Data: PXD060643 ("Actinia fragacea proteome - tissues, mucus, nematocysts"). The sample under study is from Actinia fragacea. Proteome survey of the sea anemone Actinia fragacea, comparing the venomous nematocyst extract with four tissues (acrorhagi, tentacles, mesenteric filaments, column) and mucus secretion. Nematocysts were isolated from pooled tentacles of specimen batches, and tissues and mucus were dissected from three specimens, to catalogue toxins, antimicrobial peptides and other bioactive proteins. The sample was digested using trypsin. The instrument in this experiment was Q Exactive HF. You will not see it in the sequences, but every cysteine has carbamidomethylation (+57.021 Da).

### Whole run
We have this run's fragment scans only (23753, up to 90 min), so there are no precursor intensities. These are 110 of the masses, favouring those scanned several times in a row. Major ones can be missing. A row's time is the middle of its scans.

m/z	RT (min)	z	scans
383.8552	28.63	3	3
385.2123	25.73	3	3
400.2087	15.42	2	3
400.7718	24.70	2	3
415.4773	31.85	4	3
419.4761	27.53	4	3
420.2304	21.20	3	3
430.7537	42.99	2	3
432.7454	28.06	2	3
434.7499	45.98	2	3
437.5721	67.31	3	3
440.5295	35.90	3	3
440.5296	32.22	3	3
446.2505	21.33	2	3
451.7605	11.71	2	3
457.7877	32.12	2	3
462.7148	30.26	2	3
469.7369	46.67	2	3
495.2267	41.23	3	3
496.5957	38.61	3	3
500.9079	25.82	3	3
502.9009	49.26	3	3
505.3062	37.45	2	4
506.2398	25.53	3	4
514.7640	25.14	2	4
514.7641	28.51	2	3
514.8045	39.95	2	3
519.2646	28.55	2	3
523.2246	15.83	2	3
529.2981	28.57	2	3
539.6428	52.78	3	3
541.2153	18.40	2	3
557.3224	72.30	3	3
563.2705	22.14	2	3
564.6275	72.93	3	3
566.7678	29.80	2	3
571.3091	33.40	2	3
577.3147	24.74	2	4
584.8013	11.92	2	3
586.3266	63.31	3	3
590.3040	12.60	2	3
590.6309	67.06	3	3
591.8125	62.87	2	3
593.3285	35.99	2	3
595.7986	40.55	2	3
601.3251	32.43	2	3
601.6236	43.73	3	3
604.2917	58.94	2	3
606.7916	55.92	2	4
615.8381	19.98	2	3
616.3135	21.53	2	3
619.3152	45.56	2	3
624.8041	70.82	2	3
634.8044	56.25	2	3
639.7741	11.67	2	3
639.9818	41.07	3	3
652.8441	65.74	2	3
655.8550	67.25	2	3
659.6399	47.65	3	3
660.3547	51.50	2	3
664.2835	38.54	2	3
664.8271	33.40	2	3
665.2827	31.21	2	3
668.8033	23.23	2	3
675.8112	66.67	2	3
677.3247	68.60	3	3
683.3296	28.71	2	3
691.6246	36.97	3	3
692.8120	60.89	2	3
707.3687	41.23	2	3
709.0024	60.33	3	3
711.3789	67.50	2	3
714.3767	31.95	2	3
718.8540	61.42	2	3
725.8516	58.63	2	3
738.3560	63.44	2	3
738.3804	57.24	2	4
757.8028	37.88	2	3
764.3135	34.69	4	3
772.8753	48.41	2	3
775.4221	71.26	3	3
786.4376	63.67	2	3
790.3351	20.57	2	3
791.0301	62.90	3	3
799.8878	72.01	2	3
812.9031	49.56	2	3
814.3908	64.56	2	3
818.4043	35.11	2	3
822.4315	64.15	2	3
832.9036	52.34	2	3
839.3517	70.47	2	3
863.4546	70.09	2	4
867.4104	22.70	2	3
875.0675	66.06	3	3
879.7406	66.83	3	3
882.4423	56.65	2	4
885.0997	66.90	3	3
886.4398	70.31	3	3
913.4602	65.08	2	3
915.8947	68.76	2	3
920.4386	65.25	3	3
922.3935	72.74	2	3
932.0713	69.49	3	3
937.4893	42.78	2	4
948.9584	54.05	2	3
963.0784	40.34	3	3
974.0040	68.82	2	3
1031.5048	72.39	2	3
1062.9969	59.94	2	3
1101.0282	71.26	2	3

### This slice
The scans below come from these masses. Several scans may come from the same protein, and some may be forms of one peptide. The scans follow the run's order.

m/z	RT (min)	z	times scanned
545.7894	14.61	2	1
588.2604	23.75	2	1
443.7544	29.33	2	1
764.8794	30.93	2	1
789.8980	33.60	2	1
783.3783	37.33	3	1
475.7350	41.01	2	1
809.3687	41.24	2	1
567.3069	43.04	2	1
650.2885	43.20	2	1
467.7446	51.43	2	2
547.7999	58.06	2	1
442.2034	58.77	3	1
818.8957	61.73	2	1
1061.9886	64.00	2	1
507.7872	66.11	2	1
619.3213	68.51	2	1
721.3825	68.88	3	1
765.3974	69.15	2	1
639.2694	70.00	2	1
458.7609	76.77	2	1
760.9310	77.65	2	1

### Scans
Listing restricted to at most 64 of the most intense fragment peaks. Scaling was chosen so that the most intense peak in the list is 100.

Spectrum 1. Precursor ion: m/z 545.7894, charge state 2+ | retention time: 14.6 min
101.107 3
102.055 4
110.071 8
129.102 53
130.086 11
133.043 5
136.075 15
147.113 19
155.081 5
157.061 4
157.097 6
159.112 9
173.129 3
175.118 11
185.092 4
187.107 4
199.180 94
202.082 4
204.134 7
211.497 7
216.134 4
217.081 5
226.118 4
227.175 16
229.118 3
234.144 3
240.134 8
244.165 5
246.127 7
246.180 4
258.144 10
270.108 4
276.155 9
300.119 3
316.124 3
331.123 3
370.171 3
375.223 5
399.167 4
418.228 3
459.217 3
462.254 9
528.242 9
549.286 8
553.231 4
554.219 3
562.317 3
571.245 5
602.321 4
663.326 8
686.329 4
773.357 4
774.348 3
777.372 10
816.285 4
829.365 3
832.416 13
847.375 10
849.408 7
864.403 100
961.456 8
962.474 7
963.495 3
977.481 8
Candidate: LISNNSSVEK (0.99)
Interpreted peaks: 101.11 K immonium | 102.06 E immonium | 129.10 y1-H2O | 130.09 y1-NH3 | 147.11 y1 | 159.11 internal SV-CO | 187.11 internal SV | 199.18 a2 | 202.08 internal SN | 227.18 b2 | 229.12 internal VE | 258.14 y2-H2O | 276.16 y2 | 316.12 internal SNN | 375.22 y3 | 462.25 y4 | 549.29 y5 | 663.33 y6 | 777.37 y7 | 847.38 y8-NH3 | 864.40 y8 | 977.48 y9

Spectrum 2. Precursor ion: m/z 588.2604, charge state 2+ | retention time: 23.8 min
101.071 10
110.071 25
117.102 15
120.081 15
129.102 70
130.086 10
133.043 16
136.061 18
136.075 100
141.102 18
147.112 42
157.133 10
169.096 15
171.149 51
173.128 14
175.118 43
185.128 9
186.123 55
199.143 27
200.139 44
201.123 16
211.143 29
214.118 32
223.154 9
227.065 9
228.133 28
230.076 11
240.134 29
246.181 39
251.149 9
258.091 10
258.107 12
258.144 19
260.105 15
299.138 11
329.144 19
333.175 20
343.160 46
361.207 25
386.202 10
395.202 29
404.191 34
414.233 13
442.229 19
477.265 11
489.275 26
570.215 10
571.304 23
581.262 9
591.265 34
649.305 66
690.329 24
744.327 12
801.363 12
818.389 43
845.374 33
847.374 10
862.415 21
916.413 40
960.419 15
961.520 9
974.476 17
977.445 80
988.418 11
Candidate: VCATYADGYR (0.99)
Interpreted peaks: 133.04 C(cam) immonium | 136.08 Y immonium | 175.12 y1 | 260.11 b2 | 395.20 y3 | 581.26 y5 | 744.33 y6 | 845.37 y7 | 916.41 y8
Probable co-eluting peptide: VVDNVCGAVSR/2 at m/z 588.30, with 199.14 b2 | 489.28 y5 | 649.31 y6 | 862.42 y8 | 977.45 y9

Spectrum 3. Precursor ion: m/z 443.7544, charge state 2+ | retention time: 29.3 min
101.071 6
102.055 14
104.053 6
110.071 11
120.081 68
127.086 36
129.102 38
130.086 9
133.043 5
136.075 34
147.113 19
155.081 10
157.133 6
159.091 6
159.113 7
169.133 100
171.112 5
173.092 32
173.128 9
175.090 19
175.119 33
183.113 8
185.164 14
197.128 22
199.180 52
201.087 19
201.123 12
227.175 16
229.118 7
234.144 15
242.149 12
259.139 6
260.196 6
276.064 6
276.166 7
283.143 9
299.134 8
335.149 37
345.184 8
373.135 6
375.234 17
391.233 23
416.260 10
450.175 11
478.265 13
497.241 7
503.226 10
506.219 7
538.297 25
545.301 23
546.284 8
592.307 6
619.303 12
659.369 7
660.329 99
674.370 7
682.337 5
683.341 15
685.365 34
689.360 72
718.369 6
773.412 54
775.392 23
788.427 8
Candidate: ILDEQLR (0.85); alternatively none of these (0.15)
Interpreted peaks: 101.07 Q immonium | 102.06 E immonium | 175.12 y1 | 199.18 a2 | 227.18 b2 | 373.14 internal DEQ | 416.26 y3 | 545.30 y4 | 660.33 y5 | 773.41 y6

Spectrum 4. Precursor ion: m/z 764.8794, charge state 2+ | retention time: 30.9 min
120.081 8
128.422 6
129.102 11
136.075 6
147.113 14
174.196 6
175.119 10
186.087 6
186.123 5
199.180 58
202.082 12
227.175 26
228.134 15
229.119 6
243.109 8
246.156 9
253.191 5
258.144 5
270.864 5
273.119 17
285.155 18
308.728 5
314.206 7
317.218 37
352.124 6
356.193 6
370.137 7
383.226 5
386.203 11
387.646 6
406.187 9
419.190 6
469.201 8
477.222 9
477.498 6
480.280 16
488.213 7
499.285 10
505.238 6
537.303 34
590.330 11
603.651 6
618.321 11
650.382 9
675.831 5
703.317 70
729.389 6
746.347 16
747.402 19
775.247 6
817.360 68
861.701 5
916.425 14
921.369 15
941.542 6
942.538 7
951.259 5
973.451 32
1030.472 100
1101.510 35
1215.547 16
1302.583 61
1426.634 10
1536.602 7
Candidate: LISNAGGVNPEACAR (0.99)
Interpreted peaks: 175.12 y1 | 186.09 internal NA | 199.18 a2 | 202.08 internal SN | 227.18 b2 | 243.11 internal NAG | 246.16 y2 | 273.12 internal SNA | 285.16 internal AGGV | 314.21 b3 | 386.20 internal ISNA | 406.19 y3 | 477.22 y4 | 499.29 b5 | 703.32 y6 | 817.36 y7 | 916.43 y8 | 973.45 y9 | 1030.47 y10 | 1101.51 y11 | 1215.55 y12 | 1302.58 y13

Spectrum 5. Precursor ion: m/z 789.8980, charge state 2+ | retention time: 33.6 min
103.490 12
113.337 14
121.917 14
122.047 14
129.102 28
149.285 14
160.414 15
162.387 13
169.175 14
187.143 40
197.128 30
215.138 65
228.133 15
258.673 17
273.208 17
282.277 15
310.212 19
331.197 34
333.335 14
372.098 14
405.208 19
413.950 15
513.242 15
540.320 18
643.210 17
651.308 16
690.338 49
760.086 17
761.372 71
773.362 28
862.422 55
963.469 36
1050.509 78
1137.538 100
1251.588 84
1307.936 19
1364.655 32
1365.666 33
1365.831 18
Candidate: ITINSSTTAGEVTER (0.90)
Interpreted peaks: 187.14 a2 | 197.13 b2-H2O | 215.14 b2 | 228.13 internal IN | 310.21 b3-H2O | 405.21 y3 | 690.34 y6 | 761.37 y7 | 862.42 y8 | 963.47 y9 | 1050.51 y10 | 1137.54 y11 | 1251.59 y12 | 1364.66 y13 | 1365.67 y13+i

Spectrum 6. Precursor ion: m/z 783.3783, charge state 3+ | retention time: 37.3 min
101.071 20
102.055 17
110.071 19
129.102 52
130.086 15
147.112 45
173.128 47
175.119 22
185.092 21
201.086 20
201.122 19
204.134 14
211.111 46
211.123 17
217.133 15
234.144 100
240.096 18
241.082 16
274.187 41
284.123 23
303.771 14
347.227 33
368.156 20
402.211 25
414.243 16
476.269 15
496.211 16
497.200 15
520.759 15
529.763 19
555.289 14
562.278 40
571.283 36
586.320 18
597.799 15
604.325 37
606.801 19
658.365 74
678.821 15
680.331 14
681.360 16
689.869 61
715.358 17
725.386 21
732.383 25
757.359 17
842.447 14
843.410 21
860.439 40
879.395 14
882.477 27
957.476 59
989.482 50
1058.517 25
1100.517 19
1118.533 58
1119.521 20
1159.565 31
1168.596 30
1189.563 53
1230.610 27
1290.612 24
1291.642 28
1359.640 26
Candidate: SLGRPFPSDTTAEEQQQEISK (0.90)
Interpreted peaks: 101.07 Q immonium | 102.06 E immonium | 129.10 y1-H2O | 130.09 y1-NH3 | 147.11 y1 | 173.13 a2 | 185.09 internal PS | 201.09 internal AE | 201.12 b2 | 234.14 y2 | 347.23 y3 | 414.24 b4 | 476.27 y4 | 520.76 b10-H2O^2 | 529.76 b10^2 | 571.28 b11-H2O^2 | 586.32 y5-H2O | 604.33 y5 | 606.80 b12-H2O^2 | 658.37 b6 | 680.33 b13^2 | 715.36 y6-NH3 | 732.38 y6 | 842.45 b8 | 843.41 y7-NH3 | 860.44 y7 | 957.48 b9 | 989.48 y8 | 1058.52 b10 | 1100.52 y9-H2O | 1118.53 y9 | 1159.57 b11 | 1189.56 y10 | 1230.61 b12 | 1290.61 y11 | 1359.64 b13

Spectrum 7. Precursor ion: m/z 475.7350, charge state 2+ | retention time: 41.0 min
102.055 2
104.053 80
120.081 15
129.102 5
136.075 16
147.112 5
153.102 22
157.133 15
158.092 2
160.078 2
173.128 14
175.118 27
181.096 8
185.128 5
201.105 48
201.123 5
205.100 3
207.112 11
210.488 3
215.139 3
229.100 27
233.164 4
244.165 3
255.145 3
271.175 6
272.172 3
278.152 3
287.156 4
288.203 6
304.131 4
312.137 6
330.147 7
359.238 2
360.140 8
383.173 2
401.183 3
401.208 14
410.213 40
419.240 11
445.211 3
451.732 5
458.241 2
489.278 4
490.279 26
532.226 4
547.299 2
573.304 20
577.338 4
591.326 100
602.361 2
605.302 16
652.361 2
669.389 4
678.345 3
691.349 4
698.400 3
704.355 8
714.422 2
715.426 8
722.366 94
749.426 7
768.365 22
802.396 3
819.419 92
Candidate: MPMTAMIR (0.99)
Interpreted peaks: 104.05 M immonium | 158.09 y1-NH3 | 175.12 y1 | 201.11 a2 | 229.10 b2 | 271.18 y2-NH3 | 288.20 y2 | 304.13 internal MTA | 312.14 internal PMT-H2O | 330.15 internal PMT | 360.14 b3 | 401.18 internal PMTA | 401.21 y7-H2O^2 | 410.21 y7^2 | 419.24 y3 | 490.28 y4 | 532.23 b5 | 591.33 y5 | 704.36 y6-H2O | 722.37 y6 | 802.40 y7-NH3 | 819.42 y7

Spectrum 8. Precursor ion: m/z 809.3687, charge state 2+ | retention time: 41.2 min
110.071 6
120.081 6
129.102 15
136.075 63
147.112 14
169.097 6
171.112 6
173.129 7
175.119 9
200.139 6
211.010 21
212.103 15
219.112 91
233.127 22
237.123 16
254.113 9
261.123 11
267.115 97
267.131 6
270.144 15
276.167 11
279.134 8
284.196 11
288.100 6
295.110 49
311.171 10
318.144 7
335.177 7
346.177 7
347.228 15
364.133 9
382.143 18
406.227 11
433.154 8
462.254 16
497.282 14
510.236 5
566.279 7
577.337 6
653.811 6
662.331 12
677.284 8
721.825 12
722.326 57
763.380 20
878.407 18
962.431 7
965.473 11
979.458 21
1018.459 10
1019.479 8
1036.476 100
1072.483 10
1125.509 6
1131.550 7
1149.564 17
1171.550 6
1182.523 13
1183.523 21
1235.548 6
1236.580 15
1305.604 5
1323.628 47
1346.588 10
Candidate: YMSSLGTDTAEDSIK (0.99)
Interpreted peaks: 129.10 y1-H2O | 136.08 Y immonium | 147.11 y1 | 171.11 internal LG | 267.12 a2 | 295.11 b2 | 347.23 y3 | 364.13 b3-H2O | 382.14 b3 | 462.25 y4 | 510.24 y10-NH3^2 | 566.28 y11-H2O^2 | 653.81 y13-NH3^2 | 662.33 y6 | 722.33 b7-H2O | 763.38 y7 | 878.41 y8 | 962.43 y9-NH3 | 979.46 y9 | 1018.46 y10-H2O | 1036.48 y10 | 1131.55 y11-H2O | 1149.56 y11 | 1236.58 y12 | 1305.60 y13-H2O | 1323.63 y13

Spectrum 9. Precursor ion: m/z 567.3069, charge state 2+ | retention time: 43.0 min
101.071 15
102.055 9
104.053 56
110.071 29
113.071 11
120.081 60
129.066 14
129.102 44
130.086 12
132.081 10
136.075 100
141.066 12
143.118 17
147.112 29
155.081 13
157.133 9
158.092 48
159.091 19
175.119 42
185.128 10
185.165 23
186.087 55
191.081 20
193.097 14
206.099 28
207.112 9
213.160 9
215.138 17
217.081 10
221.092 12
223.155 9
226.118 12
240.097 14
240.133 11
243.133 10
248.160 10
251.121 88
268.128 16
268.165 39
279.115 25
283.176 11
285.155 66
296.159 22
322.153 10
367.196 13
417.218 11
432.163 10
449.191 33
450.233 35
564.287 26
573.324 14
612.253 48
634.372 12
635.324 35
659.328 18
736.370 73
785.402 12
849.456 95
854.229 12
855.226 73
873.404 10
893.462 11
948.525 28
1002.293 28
Candidate: NAVLTAFANGR (0.99)
Interpreted peaks: 120.08 F immonium | 158.09 a2 | 175.12 y1 | 186.09 b2 | 268.13 b3-NH3 | 285.16 b3 | 417.22 y4 | 564.29 y5 | 635.32 y6 | 736.37 y7 | 849.46 y8 | 948.53 y9

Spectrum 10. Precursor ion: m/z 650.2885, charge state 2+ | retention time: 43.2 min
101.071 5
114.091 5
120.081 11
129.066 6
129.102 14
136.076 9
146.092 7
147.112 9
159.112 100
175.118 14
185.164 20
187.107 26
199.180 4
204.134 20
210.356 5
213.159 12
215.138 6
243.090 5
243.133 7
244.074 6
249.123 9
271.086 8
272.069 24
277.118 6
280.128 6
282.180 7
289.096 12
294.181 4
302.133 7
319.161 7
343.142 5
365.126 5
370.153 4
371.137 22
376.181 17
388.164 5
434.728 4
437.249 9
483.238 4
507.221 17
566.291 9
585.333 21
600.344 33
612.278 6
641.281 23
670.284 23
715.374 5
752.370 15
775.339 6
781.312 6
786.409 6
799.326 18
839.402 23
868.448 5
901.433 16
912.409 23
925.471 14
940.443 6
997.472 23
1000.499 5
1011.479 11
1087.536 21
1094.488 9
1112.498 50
Candidate: QCVLEYMGDGK (0.99)
Interpreted peaks: 101.07 a1 | 129.10 y1-H2O | 136.08 Y immonium | 147.11 y1 | 187.11 y2-NH3 | 204.13 y2 | 271.09 b2-H2O | 272.07 b2-NH3 | 289.10 b2 | 302.13 y3-NH3 | 319.16 y3 | 370.15 b3-H2O | 371.14 b3-NH3 | 376.18 y4 | 388.16 b3 | 483.24 b4-H2O | 507.22 y5 | 612.28 b5-H2O | 641.28 prec-H2O^2 | 670.28 y6 | 775.34 b6-H2O | 781.31 y7-H2O | 799.33 y7 | 912.41 y8 | 1011.48 y9
Probable co-eluting peptide: VLSVDADPTLGGR/2 at m/z 650.35, with 175.12 y1 | 213.16 b2 | 600.34 y6 | 715.37 y7 | 786.41 y8 | 901.43 y9 | 1000.50 y10 | 1087.54 y11

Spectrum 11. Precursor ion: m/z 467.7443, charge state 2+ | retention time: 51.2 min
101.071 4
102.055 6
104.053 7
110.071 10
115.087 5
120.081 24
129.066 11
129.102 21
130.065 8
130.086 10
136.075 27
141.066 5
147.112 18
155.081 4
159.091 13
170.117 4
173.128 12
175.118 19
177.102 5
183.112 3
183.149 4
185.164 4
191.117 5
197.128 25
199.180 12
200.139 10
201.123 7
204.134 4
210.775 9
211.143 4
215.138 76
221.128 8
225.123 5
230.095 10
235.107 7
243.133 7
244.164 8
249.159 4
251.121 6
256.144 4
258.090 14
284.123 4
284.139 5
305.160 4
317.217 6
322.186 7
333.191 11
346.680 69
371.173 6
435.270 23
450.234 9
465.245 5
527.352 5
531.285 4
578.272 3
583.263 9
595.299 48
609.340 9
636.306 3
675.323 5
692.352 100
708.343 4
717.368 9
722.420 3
Candidate: EIPCIFR (0.98)
Interpreted peaks: 102.06 a1 | 120.08 F immonium | 175.12 y1 | 183.15 internal IP-CO | 211.14 internal IP | 215.14 a2 | 225.12 b2-H2O | 230.10 internal PC-CO | 243.13 b2 | 258.09 internal PC | 305.16 y2-NH3 | 322.19 y2 | 346.68 y5^2 | 371.17 internal IPC | 435.27 y3 | 578.27 y4-NH3 | 595.30 y4 | 675.32 y5-NH3 | 692.35 y5

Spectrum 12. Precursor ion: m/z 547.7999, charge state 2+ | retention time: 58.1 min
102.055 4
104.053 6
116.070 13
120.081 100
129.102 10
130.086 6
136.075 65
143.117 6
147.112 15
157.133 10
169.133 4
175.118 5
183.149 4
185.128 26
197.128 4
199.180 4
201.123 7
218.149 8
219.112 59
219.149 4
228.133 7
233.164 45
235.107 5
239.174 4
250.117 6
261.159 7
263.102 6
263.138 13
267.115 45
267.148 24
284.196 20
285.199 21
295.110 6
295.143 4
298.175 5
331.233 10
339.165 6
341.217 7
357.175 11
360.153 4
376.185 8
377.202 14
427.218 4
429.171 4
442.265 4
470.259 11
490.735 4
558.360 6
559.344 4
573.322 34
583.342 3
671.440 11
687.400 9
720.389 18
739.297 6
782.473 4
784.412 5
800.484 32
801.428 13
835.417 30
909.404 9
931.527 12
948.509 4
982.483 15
Candidate: YMELNLLAK (0.99)
Interpreted peaks: 102.06 E immonium | 104.05 M immonium | 129.10 y1-H2O | 130.09 y1-NH3 | 136.08 Y immonium | 147.11 y1 | 201.12 y2-NH3 | 218.15 y2 | 267.12 a2 | 295.11 b2 | 331.23 y3 | 339.17 internal ELN-H2O | 341.22 internal LNL | 357.18 internal ELN | 470.26 internal ELNL | 558.36 y5 | 671.44 y6 | 782.47 y7-H2O | 800.48 y7 | 931.53 y8

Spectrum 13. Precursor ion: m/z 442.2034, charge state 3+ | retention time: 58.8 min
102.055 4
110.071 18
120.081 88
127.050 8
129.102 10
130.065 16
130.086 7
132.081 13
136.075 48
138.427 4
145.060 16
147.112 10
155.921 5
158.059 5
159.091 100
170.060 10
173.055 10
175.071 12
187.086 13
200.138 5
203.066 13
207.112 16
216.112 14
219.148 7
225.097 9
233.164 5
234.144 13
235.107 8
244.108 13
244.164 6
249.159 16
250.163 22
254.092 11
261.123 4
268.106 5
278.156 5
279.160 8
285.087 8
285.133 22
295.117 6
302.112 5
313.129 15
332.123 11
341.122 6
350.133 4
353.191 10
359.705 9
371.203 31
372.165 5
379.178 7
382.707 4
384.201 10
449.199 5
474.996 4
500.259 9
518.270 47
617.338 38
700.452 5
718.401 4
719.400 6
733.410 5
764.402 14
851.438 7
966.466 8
Candidate: none found

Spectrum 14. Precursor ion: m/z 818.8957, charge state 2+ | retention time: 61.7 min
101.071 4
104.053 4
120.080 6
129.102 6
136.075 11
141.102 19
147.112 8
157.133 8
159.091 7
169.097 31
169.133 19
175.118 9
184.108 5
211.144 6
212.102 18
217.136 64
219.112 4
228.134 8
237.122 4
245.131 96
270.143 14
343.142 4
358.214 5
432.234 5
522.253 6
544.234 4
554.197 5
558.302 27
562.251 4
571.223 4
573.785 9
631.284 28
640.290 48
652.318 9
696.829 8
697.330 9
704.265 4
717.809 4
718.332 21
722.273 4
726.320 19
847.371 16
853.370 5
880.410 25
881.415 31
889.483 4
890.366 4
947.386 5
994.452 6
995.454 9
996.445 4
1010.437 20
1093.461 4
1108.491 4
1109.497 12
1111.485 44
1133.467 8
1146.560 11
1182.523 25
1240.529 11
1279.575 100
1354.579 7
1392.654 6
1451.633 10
Candidate: LMIPATYECPAGWK (0.99)
Interpreted peaks: 104.05 M immonium | 129.10 y1-H2O | 136.08 Y immonium | 141.10 internal PA-CO | 147.11 y1 | 159.09 W immonium | 169.10 internal PA | 211.14 internal IP | 217.14 a2 | 245.13 b2 | 270.14 internal PAT | 358.21 b3 | 558.30 y5 | 562.25 internal PATYE | 631.28 y11-H2O^2 | 640.29 y11^2 | 696.83 y12^2 | 697.33 y12^2+i | 718.33 y6 | 847.37 y7 | 1010.44 y8 | 1111.49 y9 | 1182.52 y10 | 1279.58 y11 | 1392.65 y12

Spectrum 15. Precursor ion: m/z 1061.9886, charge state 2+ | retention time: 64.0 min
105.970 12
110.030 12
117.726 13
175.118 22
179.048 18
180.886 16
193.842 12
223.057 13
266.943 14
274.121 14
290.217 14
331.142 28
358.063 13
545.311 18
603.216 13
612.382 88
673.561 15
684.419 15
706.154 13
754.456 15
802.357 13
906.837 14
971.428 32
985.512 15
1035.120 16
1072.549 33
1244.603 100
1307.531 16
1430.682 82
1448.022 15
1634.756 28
Candidate: IGCASGFWGDSACAAPQLVR (0.90)
Interpreted peaks: 175.12 y1 | 331.14 b3 | 612.38 y5 | 754.46 y7 | 985.51 y9 | 1072.55 y10 | 1244.60 y12 | 1430.68 y13 | 1634.76 y15

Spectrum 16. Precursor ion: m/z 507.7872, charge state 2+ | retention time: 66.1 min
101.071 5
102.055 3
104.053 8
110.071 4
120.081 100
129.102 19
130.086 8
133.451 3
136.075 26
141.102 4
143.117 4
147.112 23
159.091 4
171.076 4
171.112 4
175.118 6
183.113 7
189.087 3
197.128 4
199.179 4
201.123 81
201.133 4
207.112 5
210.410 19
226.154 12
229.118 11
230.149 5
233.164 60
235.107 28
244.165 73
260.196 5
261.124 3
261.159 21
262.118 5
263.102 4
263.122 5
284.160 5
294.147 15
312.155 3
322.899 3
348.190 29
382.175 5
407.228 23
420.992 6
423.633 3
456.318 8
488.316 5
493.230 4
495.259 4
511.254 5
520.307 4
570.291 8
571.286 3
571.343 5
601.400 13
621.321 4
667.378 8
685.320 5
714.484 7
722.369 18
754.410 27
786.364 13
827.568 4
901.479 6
Candidate: LFSFLYPK (0.99)
Interpreted peaks: 120.08 F immonium | 129.10 y1-H2O | 130.09 y1-NH3 | 136.08 Y immonium | 147.11 y1 | 207.11 internal FS-CO | 226.15 y2-H2O | 233.16 a2 | 235.11 internal FS | 244.17 y2 | 261.12 internal YP | 261.16 b2 | 348.19 b3 | 382.18 internal FSF | 407.23 y3 | 495.26 b4 | 511.25 internal SFLY | 520.31 y4 | 667.38 y5 | 754.41 y6 | 901.48 y7

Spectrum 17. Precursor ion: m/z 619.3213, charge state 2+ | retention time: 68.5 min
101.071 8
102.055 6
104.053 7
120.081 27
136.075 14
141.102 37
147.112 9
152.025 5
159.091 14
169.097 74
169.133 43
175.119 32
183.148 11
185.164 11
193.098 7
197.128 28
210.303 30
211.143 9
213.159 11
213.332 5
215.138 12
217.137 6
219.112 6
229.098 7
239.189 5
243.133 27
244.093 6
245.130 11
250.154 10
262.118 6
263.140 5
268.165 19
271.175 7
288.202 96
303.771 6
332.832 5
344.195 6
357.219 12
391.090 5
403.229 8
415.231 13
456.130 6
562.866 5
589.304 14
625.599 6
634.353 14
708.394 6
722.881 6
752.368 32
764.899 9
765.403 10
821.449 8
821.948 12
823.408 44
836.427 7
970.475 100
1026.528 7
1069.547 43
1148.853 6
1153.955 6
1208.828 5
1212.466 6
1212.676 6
Candidate: APVFAYWDIR (0.99)
Interpreted peaks: 120.08 F immonium | 136.08 Y immonium | 141.10 a2 | 159.09 W immonium | 169.10 b2 | 169.13 internal PV-CO | 175.12 y1 | 197.13 internal PV | 219.11 internal FA | 250.15 b3-H2O | 268.17 b3 | 271.18 y2-NH3 | 288.20 y2 | 344.20 internal PVF | 403.23 y3 | 415.23 b4 | 589.30 y4 | 752.37 y5 | 823.41 y6 | 970.48 y7 | 1069.55 y8

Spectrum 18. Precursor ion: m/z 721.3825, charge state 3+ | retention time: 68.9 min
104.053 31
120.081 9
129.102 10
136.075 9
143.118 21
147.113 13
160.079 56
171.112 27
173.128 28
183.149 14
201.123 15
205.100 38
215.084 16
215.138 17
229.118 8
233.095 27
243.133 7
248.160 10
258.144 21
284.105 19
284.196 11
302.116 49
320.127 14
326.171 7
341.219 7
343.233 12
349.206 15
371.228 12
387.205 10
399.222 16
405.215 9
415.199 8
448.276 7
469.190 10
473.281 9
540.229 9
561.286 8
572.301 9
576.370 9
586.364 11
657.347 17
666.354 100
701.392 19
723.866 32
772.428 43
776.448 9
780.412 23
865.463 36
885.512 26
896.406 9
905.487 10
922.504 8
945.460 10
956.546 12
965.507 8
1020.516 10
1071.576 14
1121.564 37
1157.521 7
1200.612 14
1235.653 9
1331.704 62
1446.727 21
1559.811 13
Candidate: MTSIGILEPLTDEADKVTTK (0.99)
Interpreted peaks: 104.05 M immonium | 129.10 y1-H2O | 147.11 y1 | 205.10 a2 | 215.08 b2-H2O | 233.10 b2 | 248.16 y2 | 258.14 internal SIG | 284.20 internal IGI | 302.12 b3-H2O | 320.13 b3 | 349.21 y3 | 371.23 internal SIGI | 415.20 b4-H2O | 448.28 y4 | 576.37 y5 | 723.87 y13^2 | 780.41 y14^2 | 865.46 y16^2 | 1446.73 y13 | 1559.81 y14
Probable co-eluting peptide: ELEDALADLNIAR/2 at m/z 721.88, with 243.13 b2 | 473.28 y4 | 586.36 y5 | 701.39 y6 | 772.43 y7 | 885.51 y8 | 956.55 y9 | 1071.58 y10 | 1200.61 y11

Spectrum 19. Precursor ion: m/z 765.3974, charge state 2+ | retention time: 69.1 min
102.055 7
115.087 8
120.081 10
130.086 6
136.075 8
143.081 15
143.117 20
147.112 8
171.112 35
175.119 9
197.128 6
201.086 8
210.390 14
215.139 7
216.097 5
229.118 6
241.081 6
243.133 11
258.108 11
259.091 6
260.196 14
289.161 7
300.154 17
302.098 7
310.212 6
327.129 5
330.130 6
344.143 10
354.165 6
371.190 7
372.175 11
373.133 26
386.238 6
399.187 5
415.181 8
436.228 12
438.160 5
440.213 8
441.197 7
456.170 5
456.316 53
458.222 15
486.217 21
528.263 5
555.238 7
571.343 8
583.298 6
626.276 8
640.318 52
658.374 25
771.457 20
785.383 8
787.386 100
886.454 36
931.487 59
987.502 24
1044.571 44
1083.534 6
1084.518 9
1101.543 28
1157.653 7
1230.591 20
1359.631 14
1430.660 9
Candidate: AADDLLCLSDPVLK (0.99)
Interpreted peaks: 115.09 a2 | 130.09 y1-NH3 | 143.08 b2 | 147.11 y1 | 258.11 b3 | 260.20 y2 | 302.10 internal ADD | 310.21 internal PVL | 344.14 internal DDL | 373.13 b4 | 399.19 internal SDPV | 415.18 internal ADDL | 456.32 y4 | 458.22 a5 | 486.22 b5 | 571.34 y5 | 658.37 y6 | 771.46 y7 | 931.49 y8 | 1044.57 y9 | 1157.65 y10
Probable co-eluting peptide: VAEENTVFGFFNR/2 at m/z 765.37, with 171.11 b2 | 175.12 y1 | 289.16 y2 | 300.15 b3 | 436.23 y3 | 583.30 y4 | 640.32 y5 | 787.39 y6 | 886.45 y7 | 987.50 y8 | 1101.54 y9 | 1230.59 y10 | 1359.63 y11 | 1430.66 y12

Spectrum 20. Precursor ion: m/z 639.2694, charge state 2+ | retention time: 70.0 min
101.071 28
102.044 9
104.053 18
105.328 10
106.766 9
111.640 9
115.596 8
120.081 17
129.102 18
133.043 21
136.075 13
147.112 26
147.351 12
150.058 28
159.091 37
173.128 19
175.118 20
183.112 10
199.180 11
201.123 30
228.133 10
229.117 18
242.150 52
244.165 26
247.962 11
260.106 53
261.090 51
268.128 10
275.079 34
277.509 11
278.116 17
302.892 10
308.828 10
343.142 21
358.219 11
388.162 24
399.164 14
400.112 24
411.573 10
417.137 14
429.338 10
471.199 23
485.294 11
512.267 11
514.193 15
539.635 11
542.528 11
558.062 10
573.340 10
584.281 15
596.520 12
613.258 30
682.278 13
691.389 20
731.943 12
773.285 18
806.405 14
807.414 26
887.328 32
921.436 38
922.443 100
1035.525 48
Candidate: not identified

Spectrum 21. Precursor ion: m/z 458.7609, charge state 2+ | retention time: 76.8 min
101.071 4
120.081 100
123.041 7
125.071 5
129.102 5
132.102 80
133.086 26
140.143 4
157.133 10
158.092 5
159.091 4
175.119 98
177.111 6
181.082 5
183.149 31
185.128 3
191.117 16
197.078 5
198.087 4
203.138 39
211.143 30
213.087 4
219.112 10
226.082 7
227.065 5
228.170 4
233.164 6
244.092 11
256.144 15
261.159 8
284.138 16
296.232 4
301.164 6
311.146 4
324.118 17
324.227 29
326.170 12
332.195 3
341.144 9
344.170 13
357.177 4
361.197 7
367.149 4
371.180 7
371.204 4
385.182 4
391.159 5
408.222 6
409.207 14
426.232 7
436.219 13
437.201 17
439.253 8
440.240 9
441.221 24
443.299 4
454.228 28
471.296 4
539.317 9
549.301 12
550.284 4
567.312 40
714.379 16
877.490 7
Candidate: QDPIIFAL (0.99)
Interpreted peaks: 101.07 a1 | 120.08 F immonium | 132.10 y1 | 183.15 internal PI-CO | 185.13 y2-H2O | 191.12 internal FA-CO | 203.14 y2 | 211.14 internal PI | 213.09 internal DP | 219.11 internal FA | 226.08 b2-H2O | 227.07 b2-NH3 | 233.16 internal IF-CO | 244.09 b2 | 261.16 internal IF | 324.12 b3-NH3 | 324.23 internal PII | 326.17 internal DPI | 332.20 y3-H2O | 341.14 b3 | 426.23 a4 | 436.22 b4-H2O | 437.20 b4-NH3 | 439.25 internal DPII | 454.23 b4 | 471.30 internal PIIF | 539.32 a5 | 549.30 b5-H2O | 550.28 b5-NH3 | 567.31 b5 | 714.38 b6

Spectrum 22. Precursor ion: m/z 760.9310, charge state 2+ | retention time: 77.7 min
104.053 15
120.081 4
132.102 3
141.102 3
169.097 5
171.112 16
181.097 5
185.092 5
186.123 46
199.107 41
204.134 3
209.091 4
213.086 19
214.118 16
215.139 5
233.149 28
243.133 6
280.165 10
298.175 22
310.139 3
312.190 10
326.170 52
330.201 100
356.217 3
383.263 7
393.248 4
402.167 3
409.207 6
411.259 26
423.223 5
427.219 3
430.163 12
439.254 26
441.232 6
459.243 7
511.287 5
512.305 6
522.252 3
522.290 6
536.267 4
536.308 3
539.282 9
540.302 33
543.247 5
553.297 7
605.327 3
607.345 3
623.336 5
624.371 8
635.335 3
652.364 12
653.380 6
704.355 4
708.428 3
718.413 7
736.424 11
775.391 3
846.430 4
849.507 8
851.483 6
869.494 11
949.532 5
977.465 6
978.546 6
Candidate: NVPDILPSIIEPTL (0.99)
Interpreted peaks: 132.10 y1 | 186.12 a2 | 214.12 b2 | 215.14 y2-H2O | 233.15 y2 | 280.17 internal LPS-H2O | 298.18 internal LPS | 312.19 y3-H2O | 326.17 internal PDI | 330.20 y3 | 356.22 internal IIE | 411.26 internal ILPS | 439.25 internal PDIL | 441.23 y4-H2O | 459.24 y4 | 511.29 a5 | 522.25 b5-NH3 | 536.31 internal PDILP | 539.28 b5 | 540.30 internal PSIIE | 623.34 internal PDILPS | 624.37 a6 | 635.34 b6-NH3 | 652.36 b6 | 851.48 y8-H2O | 869.49 y8 | 949.53 b9

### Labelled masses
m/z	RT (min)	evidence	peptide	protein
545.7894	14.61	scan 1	LISNNSSVEK	Actin-like protein 6A (A0A6P8H1L2)
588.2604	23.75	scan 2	VCATYADGYR	Uncharacterized protein LOC116291504 (A0A6P8HPF1)
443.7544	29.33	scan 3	ILDEQLR	Prefoldin subunit 3 (A0A6P8H7D5)
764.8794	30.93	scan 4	LISNAGGVNPEACAR	Uncharacterized protein LOC116291504 (A0A6P8HPF1)
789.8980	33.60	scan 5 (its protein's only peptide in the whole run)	ITINSSTTAGEVTER	LOW QUALITY PROTEIN: unconventional myosin-X-like (A0A6P8ICV7) (rests on one peptide)
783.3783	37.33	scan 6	SLGRPFPSDTTAEEQQQEISK	non-specific serine/threonine protein kinase (A0A6P8I447)
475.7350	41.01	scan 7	MPMTAMIR	RNA-binding protein RO60 (A0A6P8HZQ9)
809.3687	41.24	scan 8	YMSSLGTDTAEDSIK	Prefoldin subunit 3 (A0A6P8H7D5)
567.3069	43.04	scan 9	NAVLTAFANGR	Actin-like protein 6A (A0A6P8H1L2)
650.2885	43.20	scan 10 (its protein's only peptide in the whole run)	QCVLEYMGDGK	Uncharacterized protein LOC116304267 (A0A6P8ISG8) (rests on one peptide)
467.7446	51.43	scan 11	EIPCIFR	non-specific serine/threonine protein kinase (A0A6P8I447)
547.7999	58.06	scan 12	YMELNLLAK	Prefoldin subunit 3 (A0A6P8H7D5)
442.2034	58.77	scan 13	unknown	-
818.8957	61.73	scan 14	LMIPATYECPAGWK	Short-chain collagen C4-like (A0A6P8I3D8)
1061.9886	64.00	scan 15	IGCASGFWGDSACAAPQLVR	Uncharacterized protein LOC116291504 (A0A6P8HPF1)
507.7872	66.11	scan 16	LFSFLYPK	Uncharacterized protein LOC116291504 (A0A6P8HPF1)
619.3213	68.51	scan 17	APVFAYWDIR	glutathione transferase (A0A6P8J063)
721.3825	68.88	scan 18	MTSIGILEPLTDEADKVTTK	RNA-binding protein RO60 (A0A6P8HZQ9)
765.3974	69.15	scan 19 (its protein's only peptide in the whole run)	AADDLLCLSDPVLK	Uncharacterized protein LOC116295502 (A0A6P8HV56) (rests on one peptide)
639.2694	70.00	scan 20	unknown	-
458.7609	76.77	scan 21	QDPIIFAL	RNA-binding protein RO60 (A0A6P8HZQ9)
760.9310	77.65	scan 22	NVPDILPSIIEPTL	Uncharacterized protein LOC116291504 (A0A6P8HPF1)

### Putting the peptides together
- Scans 1 and 9: 2 peptides of Actin-like protein 6A (LOC116286846, A0A6P8H1L2, Actinia tenebrosa). These scans cover residues 158-168 and 379-388 of its 428 residues.
- Scans 2, 4, 15, 16 and 22: 5 peptides of Uncharacterized protein LOC116291504 (LOC116291504, A0A6P8HPF1, Actinia tenebrosa). These scans cover residues 64-83, 138-152, 370-379, 496-503 and 662-675 of its 675 residues.
- Scans 3, 8 and 12: 3 peptides of Prefoldin subunit 3 (LOC116286305, A0A6P8H7D5, Actinia tenebrosa). These scans cover residues 46-67 and 71-79 of its 201 residues.
- Scans 6 and 11: 2 peptides of non-specific serine/threonine protein kinase (LOC116295783, A0A6P8I447, Actinia tenebrosa). These scans cover residues 685-705 and 1180-1186 of its 1818 residues.
- Scans 7, 18 and 21: 3 peptides of RNA-binding protein RO60 (LOC116296927, A0A6P8HZQ9, Actinia tenebrosa). These scans cover residues 106-113, 291-298 and 303-322 of its 556 residues.